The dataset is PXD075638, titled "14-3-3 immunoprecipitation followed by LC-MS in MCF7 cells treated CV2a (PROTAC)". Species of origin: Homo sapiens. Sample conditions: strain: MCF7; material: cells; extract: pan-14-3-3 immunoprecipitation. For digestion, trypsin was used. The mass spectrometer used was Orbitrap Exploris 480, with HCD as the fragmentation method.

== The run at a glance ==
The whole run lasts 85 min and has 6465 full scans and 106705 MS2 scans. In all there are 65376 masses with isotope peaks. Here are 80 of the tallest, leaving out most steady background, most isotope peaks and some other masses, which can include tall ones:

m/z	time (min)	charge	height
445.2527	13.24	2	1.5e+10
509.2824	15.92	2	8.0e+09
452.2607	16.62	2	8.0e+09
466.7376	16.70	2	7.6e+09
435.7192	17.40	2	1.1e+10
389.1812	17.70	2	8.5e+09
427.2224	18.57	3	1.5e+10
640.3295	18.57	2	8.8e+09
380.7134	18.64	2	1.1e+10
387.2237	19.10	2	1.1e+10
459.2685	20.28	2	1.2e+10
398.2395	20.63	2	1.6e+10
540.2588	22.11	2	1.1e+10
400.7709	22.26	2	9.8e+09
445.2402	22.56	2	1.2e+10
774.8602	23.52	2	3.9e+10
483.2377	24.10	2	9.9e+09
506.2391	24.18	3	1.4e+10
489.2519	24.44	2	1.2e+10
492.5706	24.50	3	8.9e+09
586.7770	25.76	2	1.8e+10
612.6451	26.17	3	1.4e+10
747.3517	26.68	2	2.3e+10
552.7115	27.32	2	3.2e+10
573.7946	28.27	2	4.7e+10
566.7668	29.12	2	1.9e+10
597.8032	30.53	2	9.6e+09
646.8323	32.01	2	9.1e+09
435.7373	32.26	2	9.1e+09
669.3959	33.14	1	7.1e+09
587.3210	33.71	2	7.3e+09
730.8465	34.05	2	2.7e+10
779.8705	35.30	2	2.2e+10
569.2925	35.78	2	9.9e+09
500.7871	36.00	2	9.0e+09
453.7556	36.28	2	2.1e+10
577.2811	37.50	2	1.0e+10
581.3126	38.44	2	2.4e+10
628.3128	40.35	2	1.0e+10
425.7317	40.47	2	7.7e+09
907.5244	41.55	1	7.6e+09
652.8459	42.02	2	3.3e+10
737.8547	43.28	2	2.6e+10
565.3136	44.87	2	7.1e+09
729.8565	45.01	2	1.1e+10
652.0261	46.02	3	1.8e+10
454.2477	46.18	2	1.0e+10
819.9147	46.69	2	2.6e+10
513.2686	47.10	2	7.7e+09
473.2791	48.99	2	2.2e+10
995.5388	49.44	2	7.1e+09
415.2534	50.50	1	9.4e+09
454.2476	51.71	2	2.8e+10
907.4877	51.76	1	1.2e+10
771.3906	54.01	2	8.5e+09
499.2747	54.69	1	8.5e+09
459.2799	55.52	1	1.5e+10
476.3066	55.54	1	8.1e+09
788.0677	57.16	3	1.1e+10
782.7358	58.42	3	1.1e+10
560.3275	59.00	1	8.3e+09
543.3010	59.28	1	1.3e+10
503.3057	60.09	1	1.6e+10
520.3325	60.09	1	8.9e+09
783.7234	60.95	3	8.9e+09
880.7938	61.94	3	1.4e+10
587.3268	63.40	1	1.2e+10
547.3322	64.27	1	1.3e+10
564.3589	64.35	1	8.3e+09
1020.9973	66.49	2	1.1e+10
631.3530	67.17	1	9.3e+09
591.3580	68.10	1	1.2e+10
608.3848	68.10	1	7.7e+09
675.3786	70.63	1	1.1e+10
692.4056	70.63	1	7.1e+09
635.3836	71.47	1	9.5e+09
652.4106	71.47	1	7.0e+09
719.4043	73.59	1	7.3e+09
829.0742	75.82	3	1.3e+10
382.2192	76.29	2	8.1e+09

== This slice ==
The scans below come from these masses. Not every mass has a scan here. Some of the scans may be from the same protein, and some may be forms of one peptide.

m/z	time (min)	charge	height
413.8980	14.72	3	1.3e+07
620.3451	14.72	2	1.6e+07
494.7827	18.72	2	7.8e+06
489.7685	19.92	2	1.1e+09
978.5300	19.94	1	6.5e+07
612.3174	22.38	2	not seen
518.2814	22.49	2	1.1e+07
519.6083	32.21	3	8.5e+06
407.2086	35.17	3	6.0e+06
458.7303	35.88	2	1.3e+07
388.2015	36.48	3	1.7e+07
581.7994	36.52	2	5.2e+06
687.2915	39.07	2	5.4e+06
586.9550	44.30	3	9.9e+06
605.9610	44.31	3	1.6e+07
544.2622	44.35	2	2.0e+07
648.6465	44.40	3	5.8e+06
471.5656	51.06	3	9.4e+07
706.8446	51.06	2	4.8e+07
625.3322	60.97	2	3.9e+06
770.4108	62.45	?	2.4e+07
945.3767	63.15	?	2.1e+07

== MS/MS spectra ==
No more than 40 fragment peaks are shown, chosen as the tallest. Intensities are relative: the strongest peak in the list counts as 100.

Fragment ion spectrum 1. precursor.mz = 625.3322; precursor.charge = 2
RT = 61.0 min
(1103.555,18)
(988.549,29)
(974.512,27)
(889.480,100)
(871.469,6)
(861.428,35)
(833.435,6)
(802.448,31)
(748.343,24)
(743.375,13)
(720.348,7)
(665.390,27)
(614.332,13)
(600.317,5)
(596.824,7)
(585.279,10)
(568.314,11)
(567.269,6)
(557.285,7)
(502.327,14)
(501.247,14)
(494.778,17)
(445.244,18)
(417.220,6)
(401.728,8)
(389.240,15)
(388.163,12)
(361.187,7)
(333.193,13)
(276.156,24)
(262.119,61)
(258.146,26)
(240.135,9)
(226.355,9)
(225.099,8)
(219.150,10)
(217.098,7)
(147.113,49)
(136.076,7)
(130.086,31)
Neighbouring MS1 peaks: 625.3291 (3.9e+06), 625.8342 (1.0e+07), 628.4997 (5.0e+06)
Identified fragments:
m/z 147.113: y(1)
m/z 276.156: y(2)
m/z 389.240: y(3)
m/z 502.327: y(4)
m/z 665.390: y(5)
m/z 802.448: y(6)
m/z 401.728: y(6)++
m/z 889.480: y(7)
m/z 445.244: y(7)++
m/z 988.549: y(8)
m/z 494.778: y(8)++
m/z 568.314: y(9)++
m/z 596.824: y(10)++
m/z 262.119: b(3)
m/z 361.187: b(4)
m/z 585.279: b(6)
m/z 748.343: b(7)
m/z 861.428: b(8)
m/z 974.512: b(9)
m/z 1103.555: b(10)
m/z 130.086: y(1)-NH3
m/z 258.146: y(2)-H2O
m/z 871.469: y(7)-H2O
m/z 567.269: b(6)-H2O
m/z 333.193: a(4)
m/z 557.285: a(6)
m/z 720.348: a(7)
m/z 833.435: a(8)
m/z 225.099: int SH
m/z 388.163: int SHY
m/z 501.247: int SHYL
m/z 136.076: immonium Y
Candidate peptides:
* GGFVSHYLLEK	99%
Protein: Unconventional myosin-VI (MYO6, Q9UM54)

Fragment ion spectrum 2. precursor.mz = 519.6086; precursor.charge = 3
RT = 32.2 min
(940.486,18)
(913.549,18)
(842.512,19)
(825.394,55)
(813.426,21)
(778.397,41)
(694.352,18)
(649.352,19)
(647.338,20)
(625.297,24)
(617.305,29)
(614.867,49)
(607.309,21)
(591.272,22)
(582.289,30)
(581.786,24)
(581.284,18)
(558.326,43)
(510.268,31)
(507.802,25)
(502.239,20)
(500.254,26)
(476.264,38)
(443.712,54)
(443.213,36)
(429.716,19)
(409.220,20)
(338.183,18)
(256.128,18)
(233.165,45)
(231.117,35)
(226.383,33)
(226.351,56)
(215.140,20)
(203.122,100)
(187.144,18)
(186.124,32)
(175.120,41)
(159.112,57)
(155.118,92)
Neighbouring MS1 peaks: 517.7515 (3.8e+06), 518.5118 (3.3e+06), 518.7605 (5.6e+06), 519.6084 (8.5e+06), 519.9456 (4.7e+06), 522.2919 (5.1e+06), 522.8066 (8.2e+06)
Identified fragments:
m/z 940.486: y(9)
m/z 607.309: y(12)++
m/z 231.117: b(2)
m/z 842.512: y(9)-H3PO4
m/z 913.549: y(10)-H3PO4
m/z 507.802: y(11)-H3PO4++
m/z 558.326: y(12)-H3PO4++
m/z 614.867: y(13)-H3PO4++
m/z 591.272: b(12)-NH3++
m/z 203.122: a(2)
Candidate peptides:
* VMLTTAGGTKGT[+79.9663]VIK	45%
* VMLTTAGGT[+79.9663]KGTVIK	35%
Protein: Unconventional myosin-VI (MYO6, Q9UM54)

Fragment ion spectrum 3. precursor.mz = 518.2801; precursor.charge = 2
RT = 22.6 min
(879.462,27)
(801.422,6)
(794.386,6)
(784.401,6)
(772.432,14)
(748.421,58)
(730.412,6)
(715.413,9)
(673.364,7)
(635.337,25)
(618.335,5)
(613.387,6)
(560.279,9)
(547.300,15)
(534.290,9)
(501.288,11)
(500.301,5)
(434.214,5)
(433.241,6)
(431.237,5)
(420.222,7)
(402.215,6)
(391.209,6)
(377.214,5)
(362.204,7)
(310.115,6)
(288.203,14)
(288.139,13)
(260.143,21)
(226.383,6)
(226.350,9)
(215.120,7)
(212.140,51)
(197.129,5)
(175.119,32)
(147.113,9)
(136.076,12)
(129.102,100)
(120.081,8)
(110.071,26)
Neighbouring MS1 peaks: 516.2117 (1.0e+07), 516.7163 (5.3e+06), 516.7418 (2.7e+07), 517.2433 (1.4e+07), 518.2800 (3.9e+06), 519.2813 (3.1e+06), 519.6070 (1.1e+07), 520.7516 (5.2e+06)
Identified fragments:
m/z 147.113: y(1)
m/z 362.204: y(4)
m/z 433.241: y(5)
m/z 534.290: y(6)
m/z 635.337: y(7)
m/z 748.421: y(8)
m/z 879.462: y(9)
m/z 288.139: b(2)
m/z 730.412: y(8)-H2O
m/z 129.102: a(1)
m/z 260.143: a(2)
Candidate peptides:
* [+57.0215]-VMLTTAGGTK	75%
Protein: Unconventional myosin-VI (MYO6, Q9UM54), if the peptide is right

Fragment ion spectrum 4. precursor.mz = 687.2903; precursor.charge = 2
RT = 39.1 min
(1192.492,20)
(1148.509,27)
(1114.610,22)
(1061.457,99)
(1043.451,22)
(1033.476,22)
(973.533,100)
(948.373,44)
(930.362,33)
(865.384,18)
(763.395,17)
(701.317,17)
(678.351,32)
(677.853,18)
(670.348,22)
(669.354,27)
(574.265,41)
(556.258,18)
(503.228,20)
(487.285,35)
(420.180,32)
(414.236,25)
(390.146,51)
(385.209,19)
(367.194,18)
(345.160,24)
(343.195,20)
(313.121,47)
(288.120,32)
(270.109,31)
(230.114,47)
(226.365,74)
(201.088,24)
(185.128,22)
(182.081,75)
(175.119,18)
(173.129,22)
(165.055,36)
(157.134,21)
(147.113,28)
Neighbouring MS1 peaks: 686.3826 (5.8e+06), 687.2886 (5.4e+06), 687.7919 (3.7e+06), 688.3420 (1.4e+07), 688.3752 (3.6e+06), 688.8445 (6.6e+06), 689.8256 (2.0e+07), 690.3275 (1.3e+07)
Identified fragments:
m/z 182.081: y(1)
m/z 313.121: y(2)
m/z 343.195: b(3)
m/z 701.317: b(6)
m/z 948.373: b(8)
m/z 1061.457: b(9)
m/z 1192.492: b(10)
m/z 930.362: b(8)-H2O
m/z 1043.451: b(9)-H2O
Candidate peptides:
* KDVEDNC[+57.0215]SLMY	99%
Protein: Unconventional myosin-VI (MYO6, Q9UM54)

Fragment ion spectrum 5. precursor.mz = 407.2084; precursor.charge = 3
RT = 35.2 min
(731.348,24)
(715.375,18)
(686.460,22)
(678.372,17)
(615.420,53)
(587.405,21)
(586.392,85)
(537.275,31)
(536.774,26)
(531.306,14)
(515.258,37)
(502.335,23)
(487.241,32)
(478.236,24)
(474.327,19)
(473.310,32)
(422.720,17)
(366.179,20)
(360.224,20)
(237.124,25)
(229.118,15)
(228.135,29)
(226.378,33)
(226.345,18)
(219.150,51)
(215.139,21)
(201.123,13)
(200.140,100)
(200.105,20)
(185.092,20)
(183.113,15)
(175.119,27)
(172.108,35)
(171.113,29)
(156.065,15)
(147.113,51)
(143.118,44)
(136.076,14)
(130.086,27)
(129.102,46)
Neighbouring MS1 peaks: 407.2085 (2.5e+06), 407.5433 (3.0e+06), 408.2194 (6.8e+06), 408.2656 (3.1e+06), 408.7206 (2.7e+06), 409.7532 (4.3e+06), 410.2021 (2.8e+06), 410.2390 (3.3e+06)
Identified fragments:
m/z 147.113: y(1)
m/z 731.348: y(5)
m/z 366.179: y(5)++
m/z 422.720: y(6)++
m/z 487.241: y(7)++
m/z 536.774: y(8)++
m/z 129.102: y(1)-H2O
m/z 130.086: y(1)-NH3
m/z 478.236: y(7)-H2O++
m/z 219.150: a(2)
m/z 537.275: y(8)++ isotope
Candidate peptides:
* FVEIH[+57.0215]FNEK	70%
Protein: Unconventional myosin-VI (MYO6, Q9UM54), if the peptide is right

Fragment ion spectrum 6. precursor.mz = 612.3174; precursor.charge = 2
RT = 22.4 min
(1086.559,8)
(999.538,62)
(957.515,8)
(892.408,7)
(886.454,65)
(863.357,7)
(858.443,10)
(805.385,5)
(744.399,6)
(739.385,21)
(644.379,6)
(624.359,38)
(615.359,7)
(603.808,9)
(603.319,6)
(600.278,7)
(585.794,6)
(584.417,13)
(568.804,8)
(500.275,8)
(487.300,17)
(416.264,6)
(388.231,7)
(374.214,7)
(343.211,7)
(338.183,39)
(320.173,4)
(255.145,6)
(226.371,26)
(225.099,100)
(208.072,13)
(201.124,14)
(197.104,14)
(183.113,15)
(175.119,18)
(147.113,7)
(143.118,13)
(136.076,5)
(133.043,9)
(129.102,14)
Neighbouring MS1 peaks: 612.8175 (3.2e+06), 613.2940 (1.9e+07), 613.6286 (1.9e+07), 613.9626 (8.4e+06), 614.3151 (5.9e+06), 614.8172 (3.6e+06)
Identified fragments:
m/z 175.119: y(1)
m/z 388.231: y(3)
m/z 487.300: y(4)
m/z 624.359: y(5)
m/z 739.385: y(6)
m/z 886.454: y(7)
m/z 999.538: y(8)
m/z 500.275: y(8)++
m/z 568.804: y(9)++
m/z 225.099: b(2)
m/z 338.183: b(3)
m/z 600.278: b(5)
m/z 320.173: b(3)-H2O
m/z 197.104: a(2)
m/z 603.319: parent-H2O++
m/z 603.808: parent-NH3++
Candidate peptides:
* SHLFDHVVNR	99%
Protein: Unconventional myosin-VI (MYO6, Q9UM54)

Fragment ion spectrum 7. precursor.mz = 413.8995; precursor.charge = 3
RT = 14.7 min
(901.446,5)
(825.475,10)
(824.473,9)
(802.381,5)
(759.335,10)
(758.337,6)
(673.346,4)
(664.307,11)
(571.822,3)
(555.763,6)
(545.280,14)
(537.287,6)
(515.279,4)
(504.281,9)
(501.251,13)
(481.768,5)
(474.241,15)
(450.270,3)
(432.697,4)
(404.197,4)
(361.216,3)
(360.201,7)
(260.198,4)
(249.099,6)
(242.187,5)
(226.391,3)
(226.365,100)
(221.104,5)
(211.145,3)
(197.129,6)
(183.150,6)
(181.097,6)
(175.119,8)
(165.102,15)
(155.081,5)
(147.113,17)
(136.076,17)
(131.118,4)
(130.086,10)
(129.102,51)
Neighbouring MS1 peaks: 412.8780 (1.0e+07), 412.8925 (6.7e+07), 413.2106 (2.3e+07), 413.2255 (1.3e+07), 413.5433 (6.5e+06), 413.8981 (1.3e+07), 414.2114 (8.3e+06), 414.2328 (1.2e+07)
Identified fragments:
m/z 175.119: y(1)
m/z 360.201: y(3)
m/z 474.241: y(4)
m/z 545.280: y(5)
m/z 673.346: y(6)
m/z 802.381: y(7)
m/z 901.446: y(8)
m/z 515.279: y(9)++
m/z 571.822: y(10)++
m/z 211.145: b(2)
m/z 183.150: a(2)
Candidate peptides:
* PLKVEQANNAR	99%
Protein: Unconventional myosin-VI (MYO6, Q9UM54)

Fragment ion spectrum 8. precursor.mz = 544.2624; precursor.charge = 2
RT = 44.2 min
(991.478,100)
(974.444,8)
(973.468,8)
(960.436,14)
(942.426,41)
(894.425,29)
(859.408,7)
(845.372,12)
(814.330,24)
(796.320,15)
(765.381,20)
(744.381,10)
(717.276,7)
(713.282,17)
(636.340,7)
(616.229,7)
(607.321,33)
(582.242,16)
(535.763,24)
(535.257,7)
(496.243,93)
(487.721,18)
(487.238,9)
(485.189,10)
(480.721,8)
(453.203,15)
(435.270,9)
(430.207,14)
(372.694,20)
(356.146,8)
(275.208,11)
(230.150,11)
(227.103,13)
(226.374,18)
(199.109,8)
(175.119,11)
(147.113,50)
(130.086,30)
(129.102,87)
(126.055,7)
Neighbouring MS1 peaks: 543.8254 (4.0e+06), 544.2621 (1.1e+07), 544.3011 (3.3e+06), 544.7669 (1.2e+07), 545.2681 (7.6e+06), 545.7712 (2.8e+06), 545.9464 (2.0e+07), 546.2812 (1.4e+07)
Identified fragments:
m/z 175.119: y(1)
m/z 435.270: y(3)
m/z 607.321: y(5)
m/z 744.381: y(6)
m/z 372.694: y(6)++
m/z 859.408: y(7)
m/z 430.207: y(7)++
m/z 974.444: y(8)
m/z 487.721: y(8)++
m/z 535.257: parent-H2O++
Candidate peptides:
* LDDHGDFIR	99%
Protein: Unconventional myosin-VI (MYO6, Q9UM54)

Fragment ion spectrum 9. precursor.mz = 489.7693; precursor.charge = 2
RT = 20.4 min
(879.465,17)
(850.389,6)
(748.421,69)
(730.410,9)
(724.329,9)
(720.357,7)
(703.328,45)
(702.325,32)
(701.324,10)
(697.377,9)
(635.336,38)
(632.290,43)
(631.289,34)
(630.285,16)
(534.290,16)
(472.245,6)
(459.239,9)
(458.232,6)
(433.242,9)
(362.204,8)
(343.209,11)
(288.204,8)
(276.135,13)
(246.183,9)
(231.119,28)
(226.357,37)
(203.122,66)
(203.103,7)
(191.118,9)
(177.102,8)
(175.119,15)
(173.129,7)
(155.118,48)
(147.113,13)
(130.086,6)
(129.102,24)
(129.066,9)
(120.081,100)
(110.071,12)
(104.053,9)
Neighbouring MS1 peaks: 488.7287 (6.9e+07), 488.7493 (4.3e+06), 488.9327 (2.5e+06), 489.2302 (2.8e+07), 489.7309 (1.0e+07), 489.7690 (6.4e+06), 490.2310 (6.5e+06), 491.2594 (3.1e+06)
Identified fragments:
m/z 147.113: y(1)
m/z 362.204: y(4)
m/z 433.242: y(5)
m/z 534.290: y(6)
m/z 635.336: y(7)
m/z 748.421: y(8)
m/z 879.465: y(9)
m/z 231.119: b(2)
m/z 129.102: y(1)-H2O
m/z 130.086: y(1)-NH3
m/z 730.410: y(8)-H2O
m/z 203.122: a(2)
m/z 104.053: immonium M
Candidate peptides:
* VMLTTAGGTK	99%
Protein: Unconventional myosin-VI (MYO6, Q9UM54)

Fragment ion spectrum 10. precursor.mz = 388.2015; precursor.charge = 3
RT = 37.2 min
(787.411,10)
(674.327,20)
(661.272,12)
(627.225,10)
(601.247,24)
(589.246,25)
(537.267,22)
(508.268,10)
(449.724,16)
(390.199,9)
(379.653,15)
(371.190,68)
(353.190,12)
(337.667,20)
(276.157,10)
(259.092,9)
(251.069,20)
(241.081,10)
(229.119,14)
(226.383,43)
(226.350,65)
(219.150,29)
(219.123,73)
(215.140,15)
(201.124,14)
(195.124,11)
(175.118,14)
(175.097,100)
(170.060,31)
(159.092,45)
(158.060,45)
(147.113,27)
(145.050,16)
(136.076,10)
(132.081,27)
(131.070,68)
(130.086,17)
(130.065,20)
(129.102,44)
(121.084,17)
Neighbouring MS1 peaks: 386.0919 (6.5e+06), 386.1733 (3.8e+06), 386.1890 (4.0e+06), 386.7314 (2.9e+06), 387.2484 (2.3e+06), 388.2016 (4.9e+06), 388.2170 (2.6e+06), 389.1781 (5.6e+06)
Identified fragments:
m/z 147.113: y(1)
m/z 276.157: y(2)
m/z 390.199: y(3)
m/z 537.267: y(4)
m/z 674.327: y(5)
m/z 337.667: y(5)++
m/z 787.411: y(6)
m/z 508.268: y(8)++
m/z 129.102: y(1)-H2O
m/z 130.086: y(1)-NH3
m/z 449.724: y(7)-H2O++
m/z 219.150: a(2)
Candidate peptides:
* FVEIHFNEK	99%
Protein: Unconventional myosin-VI (MYO6, Q9UM54)

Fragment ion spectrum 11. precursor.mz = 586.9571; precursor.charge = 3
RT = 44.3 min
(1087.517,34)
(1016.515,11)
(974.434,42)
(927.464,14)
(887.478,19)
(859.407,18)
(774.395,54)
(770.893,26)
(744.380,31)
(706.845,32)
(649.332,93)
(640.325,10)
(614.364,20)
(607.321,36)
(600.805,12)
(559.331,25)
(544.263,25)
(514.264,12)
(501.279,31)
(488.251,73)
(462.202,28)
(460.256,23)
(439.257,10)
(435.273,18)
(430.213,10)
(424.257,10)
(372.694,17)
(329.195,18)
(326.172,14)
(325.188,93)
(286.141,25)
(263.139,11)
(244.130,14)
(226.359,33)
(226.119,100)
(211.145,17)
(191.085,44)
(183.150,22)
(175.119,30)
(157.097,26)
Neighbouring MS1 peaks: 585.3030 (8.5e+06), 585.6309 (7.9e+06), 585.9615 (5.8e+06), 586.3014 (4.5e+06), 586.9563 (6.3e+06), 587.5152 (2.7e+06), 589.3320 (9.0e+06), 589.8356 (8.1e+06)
Against scan 8, this peptide measures about 671.34 Da heavier. Shared peaks include scan 8's y(1), y(3), y(5), y(6), y(6)++, y(7) and y(8).
Identified fragments:
m/z 175.119: y(1)
m/z 435.273: y(3)
m/z 607.321: y(5)
m/z 744.380: y(6)
m/z 372.694: y(6)++
m/z 859.407: y(7)
m/z 974.434: y(8)
m/z 1087.517: y(9)
m/z 544.263: y(9)++
m/z 600.805: y(10)++
m/z 649.332: y(11)++
m/z 706.845: y(12)++
m/z 770.893: y(13)++
m/z 514.264: y(13)+++
m/z 462.202: b(4)
m/z 640.325: y(11)-H2O++
m/z 191.085: a(2)
m/z 183.150: int PL-CO
m/z 211.145: int PL
m/z 244.130: int KD
m/z 326.172: int DPL
m/z 439.257: int DPLL
Candidate peptides:
* SMKDPLLDDHGDFIR	99%
Protein: Unconventional myosin-VI (MYO6, Q9UM54)

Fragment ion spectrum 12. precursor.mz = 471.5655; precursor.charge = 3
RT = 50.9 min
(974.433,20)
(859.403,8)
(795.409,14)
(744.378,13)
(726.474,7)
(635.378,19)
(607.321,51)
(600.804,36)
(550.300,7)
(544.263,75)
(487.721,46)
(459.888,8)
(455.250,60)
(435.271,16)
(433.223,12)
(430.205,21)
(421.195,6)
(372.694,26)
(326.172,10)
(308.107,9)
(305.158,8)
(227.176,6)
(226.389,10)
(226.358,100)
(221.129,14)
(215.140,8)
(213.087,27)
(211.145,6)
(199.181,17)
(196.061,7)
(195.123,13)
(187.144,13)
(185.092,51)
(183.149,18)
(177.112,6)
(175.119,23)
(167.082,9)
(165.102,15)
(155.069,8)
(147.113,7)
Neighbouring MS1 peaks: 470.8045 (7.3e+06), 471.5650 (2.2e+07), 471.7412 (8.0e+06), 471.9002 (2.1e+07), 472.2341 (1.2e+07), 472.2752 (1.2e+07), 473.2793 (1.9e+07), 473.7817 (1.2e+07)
Against scan 8, the neutral mass is about 325.16 Da heavier. Recurring here: that scan's y(3), y(5), y(6), y(6)++, y(7), y(7)++, y(8) and y(8)++.
Identified fragments:
m/z 175.119: y(1)
m/z 435.271: y(3)
m/z 550.300: y(4)
m/z 607.321: y(5)
m/z 744.378: y(6)
m/z 372.694: y(6)++
m/z 859.403: y(7)
m/z 430.205: y(7)++
m/z 974.433: y(8)
m/z 487.721: y(8)++
m/z 544.263: y(9)++
m/z 600.804: y(10)++
m/z 433.223: y(11)+++
m/z 213.087: b(2)
m/z 326.172: b(3)
m/z 185.092: a(2)
m/z 183.149: int PL-CO
m/z 199.181: int LL-CO
m/z 211.145: int PL
m/z 227.176: int LL
Candidate peptides:
* DPLLDDHGDFIR	99%
Protein: Unconventional myosin-VI (MYO6, Q9UM54)

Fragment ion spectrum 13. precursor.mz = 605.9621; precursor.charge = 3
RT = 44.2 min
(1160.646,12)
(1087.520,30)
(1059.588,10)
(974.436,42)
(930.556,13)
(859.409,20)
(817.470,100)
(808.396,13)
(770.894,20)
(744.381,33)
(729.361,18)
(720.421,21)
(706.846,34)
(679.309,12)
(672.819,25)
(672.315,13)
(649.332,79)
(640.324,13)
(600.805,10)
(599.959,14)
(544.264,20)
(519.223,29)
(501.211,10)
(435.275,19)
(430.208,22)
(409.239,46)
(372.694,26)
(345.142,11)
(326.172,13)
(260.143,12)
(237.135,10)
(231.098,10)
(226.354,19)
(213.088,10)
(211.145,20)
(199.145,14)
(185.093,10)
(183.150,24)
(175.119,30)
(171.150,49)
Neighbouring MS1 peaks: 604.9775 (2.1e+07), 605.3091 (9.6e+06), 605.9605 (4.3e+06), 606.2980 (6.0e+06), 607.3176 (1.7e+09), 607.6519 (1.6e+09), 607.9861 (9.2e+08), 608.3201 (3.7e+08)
Compared with scan 11, this peptide measures about 57.02 Da heavier. The two peak together, so the shorter may have broken off the longer in the ion source. Shared peaks include scan 11's y(7), y(8), y(9), y(9)++, y(10)++, y(11)++, y(12)++ and y(13)++. Shifted by that mass: that scan's b(4) to 519.223 (b(5) here).
Identified fragments:
m/z 175.119: y(1)
m/z 435.275: y(3)
m/z 744.381: y(6)
m/z 372.694: y(6)++
m/z 859.409: y(7)
m/z 430.208: y(7)++
m/z 974.436: y(8)
m/z 1087.520: y(9)
m/z 544.264: y(9)++
m/z 600.805: y(10)++
m/z 649.332: y(11)++
m/z 706.846: y(12)++
m/z 770.894: y(13)++
m/z 519.223: b(5)
m/z 729.361: b(7)
m/z 640.324: y(11)-H2O++
m/z 501.211: b(5)-H2O
m/z 599.959: parent-H2O+++
m/z 183.150: int PL-CO
m/z 185.093: int DP-CO
m/z 211.145: int PL
m/z 213.088: int DP
m/z 260.143: int MK
m/z 326.172: int DPL
Candidate peptides:
* GSMKDPLLDDHGDFIR	99%
Protein: Unconventional myosin-VI (MYO6, Q9UM54)

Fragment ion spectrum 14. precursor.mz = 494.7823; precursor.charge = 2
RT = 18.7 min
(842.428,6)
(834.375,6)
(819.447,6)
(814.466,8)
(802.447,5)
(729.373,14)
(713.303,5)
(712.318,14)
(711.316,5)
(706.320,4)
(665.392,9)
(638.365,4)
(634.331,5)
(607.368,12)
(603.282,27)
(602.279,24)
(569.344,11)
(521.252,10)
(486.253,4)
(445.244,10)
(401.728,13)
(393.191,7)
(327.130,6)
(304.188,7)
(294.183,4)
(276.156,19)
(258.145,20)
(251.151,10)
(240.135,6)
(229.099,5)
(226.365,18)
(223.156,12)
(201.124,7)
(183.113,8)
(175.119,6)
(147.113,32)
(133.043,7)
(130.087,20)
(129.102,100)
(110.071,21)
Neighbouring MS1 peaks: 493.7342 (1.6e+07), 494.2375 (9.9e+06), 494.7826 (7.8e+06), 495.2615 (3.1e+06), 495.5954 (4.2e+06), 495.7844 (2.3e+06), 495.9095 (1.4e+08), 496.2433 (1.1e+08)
Against scan 1, this peptide measures about 261.10 Da lighter. Shared peaks include that scan's y(1), y(2), y(5), y(6), y(6)++ and y(7)++.
Identified fragments:
m/z 147.113: y(1)
m/z 276.156: y(2)
m/z 665.392: y(5)
m/z 802.447: y(6)
m/z 401.728: y(6)++
m/z 445.244: y(7)++
m/z 129.102: y(1)-H2O
m/z 130.087: y(1)-NH3
m/z 258.145: y(2)-H2O
m/z 110.071: immonium H
Candidate peptides:
* VSHYLLEK	90%
Protein: Unconventional myosin-VI (MYO6, Q9UM54)

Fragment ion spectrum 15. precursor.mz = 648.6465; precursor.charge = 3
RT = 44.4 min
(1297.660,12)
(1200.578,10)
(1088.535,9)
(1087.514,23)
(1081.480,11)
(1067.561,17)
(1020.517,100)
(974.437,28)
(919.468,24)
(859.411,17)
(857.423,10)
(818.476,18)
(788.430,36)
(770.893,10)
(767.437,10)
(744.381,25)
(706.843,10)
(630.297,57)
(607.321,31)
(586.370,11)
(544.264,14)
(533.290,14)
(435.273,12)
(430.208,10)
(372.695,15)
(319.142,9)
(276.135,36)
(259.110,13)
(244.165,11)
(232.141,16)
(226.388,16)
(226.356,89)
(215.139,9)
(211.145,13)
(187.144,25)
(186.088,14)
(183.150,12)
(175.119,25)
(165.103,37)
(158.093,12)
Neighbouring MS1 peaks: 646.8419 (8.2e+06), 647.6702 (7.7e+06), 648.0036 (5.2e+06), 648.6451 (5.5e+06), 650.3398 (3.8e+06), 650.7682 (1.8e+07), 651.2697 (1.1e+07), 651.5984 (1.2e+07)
Relative to scan 13, the neutral mass is about 128.05 Da heavier. Shared peaks include that scan's y(6)++, y(7), y(7)++, y(8), y(9), y(9)++, y(12)++ and y(13)++. Moved by the same mass: scan 13's b(7) to 857.423 (b(8) here).
Identified fragments:
m/z 175.119: y(1)
m/z 435.273: y(3)
m/z 607.321: y(5)
m/z 744.381: y(6)
m/z 372.695: y(6)++
m/z 859.411: y(7)
m/z 430.208: y(7)++
m/z 974.437: y(8)
m/z 1087.514: y(9)
m/z 544.264: y(9)++
m/z 1297.660: y(11)
m/z 706.843: y(12)++
m/z 770.893: y(13)++
m/z 186.088: b(2)
m/z 857.423: b(8)
m/z 158.093: a(2)
Candidate peptides:
* [+57.0215]-AGSMKDPLLDDHGDFIR	70%
Protein: Unconventional myosin-VI (MYO6, Q9UM54), if the peptide is right

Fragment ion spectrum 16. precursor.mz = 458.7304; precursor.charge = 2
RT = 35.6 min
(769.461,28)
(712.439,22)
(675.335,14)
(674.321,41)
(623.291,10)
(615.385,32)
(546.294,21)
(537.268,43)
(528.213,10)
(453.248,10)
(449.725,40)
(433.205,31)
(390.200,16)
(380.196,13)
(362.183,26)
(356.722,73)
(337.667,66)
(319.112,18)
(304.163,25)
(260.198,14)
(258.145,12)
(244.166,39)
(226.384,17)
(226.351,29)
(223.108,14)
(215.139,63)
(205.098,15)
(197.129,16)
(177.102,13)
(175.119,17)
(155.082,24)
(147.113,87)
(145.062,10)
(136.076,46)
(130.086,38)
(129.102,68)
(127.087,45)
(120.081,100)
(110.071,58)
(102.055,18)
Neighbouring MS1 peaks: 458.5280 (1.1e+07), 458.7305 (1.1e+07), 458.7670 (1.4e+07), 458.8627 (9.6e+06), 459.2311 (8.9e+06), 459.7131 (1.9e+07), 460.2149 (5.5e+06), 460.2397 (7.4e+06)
Compared with scan 10, this peptide measures about 246.14 Da lighter. The peaks in common include scan 10's y(1), y(3), y(4), y(5) and y(5)++.
Identified fragments:
m/z 147.113: y(1)
m/z 390.200: y(3)
m/z 537.268: y(4)
m/z 674.321: y(5)
m/z 337.667: y(5)++
m/z 380.196: b(3)
m/z 129.102: y(1)-H2O
m/z 130.086: y(1)-NH3
m/z 258.145: y(2)-H2O
m/z 362.183: b(3)-H2O
m/z 623.291: b(5)-H2O
m/z 102.055: a(1)
m/z 215.139: a(2)
m/z 449.725: parent-H2O++
m/z 110.071: immonium H
m/z 120.081: immonium F
Candidate peptides:
* EIHFNEK	95%
Protein: Unconventional myosin-VI (MYO6, Q9UM54)

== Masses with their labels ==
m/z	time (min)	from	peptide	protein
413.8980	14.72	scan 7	PLKVEQANNAR	MYO6
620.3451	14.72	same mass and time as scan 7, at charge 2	PLKVEQANNAR	MYO6
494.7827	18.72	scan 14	VSHYLLEK	MYO6
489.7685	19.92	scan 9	VMLTTAGGTK	MYO6
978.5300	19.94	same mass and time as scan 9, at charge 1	VMLTTAGGTK	MYO6
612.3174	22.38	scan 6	SHLFDHVVNR	MYO6
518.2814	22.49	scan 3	[+57.0215]-VMLTTAGGTK (uncertain)	MYO6, if the peptide is right
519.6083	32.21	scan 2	VMLTTAGGTKGT[+79.9663]VIK (site uncertain)	MYO6
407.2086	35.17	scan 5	FVEIH[+57.0215]FNEK (uncertain)	MYO6, if the peptide is right
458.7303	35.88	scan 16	EIHFNEK	MYO6
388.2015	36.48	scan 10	FVEIHFNEK	MYO6
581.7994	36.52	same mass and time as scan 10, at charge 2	FVEIHFNEK	MYO6
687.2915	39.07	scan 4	KDVEDNC[+57.0215]SLMY	MYO6
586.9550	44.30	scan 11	SMKDPLLDDHGDFIR	MYO6
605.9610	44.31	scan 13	GSMKDPLLDDHGDFIR	MYO6
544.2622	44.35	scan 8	LDDHGDFIR	MYO6
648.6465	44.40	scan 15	[+57.0215]-AGSMKDPLLDDHGDFIR (uncertain)	MYO6, if the peptide is right
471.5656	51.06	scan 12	DPLLDDHGDFIR	MYO6
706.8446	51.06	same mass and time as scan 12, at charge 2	DPLLDDHGDFIR	MYO6
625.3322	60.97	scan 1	GGFVSHYLLEK	MYO6
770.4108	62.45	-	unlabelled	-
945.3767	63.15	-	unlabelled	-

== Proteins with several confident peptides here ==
- Scans 1, 2, 4, 6, 7, 8, 9, 10, 11, 12, 13, 14 and 16: 13 peptides of Unconventional myosin-VI (MYO6, Q9UM54). These scans cover residues 57-67, 209-217, 222-232, 304-319, 394-408, 410-420 and 429-438 of its 1294 residues. Scans 3, 5 and 15 may belong here too.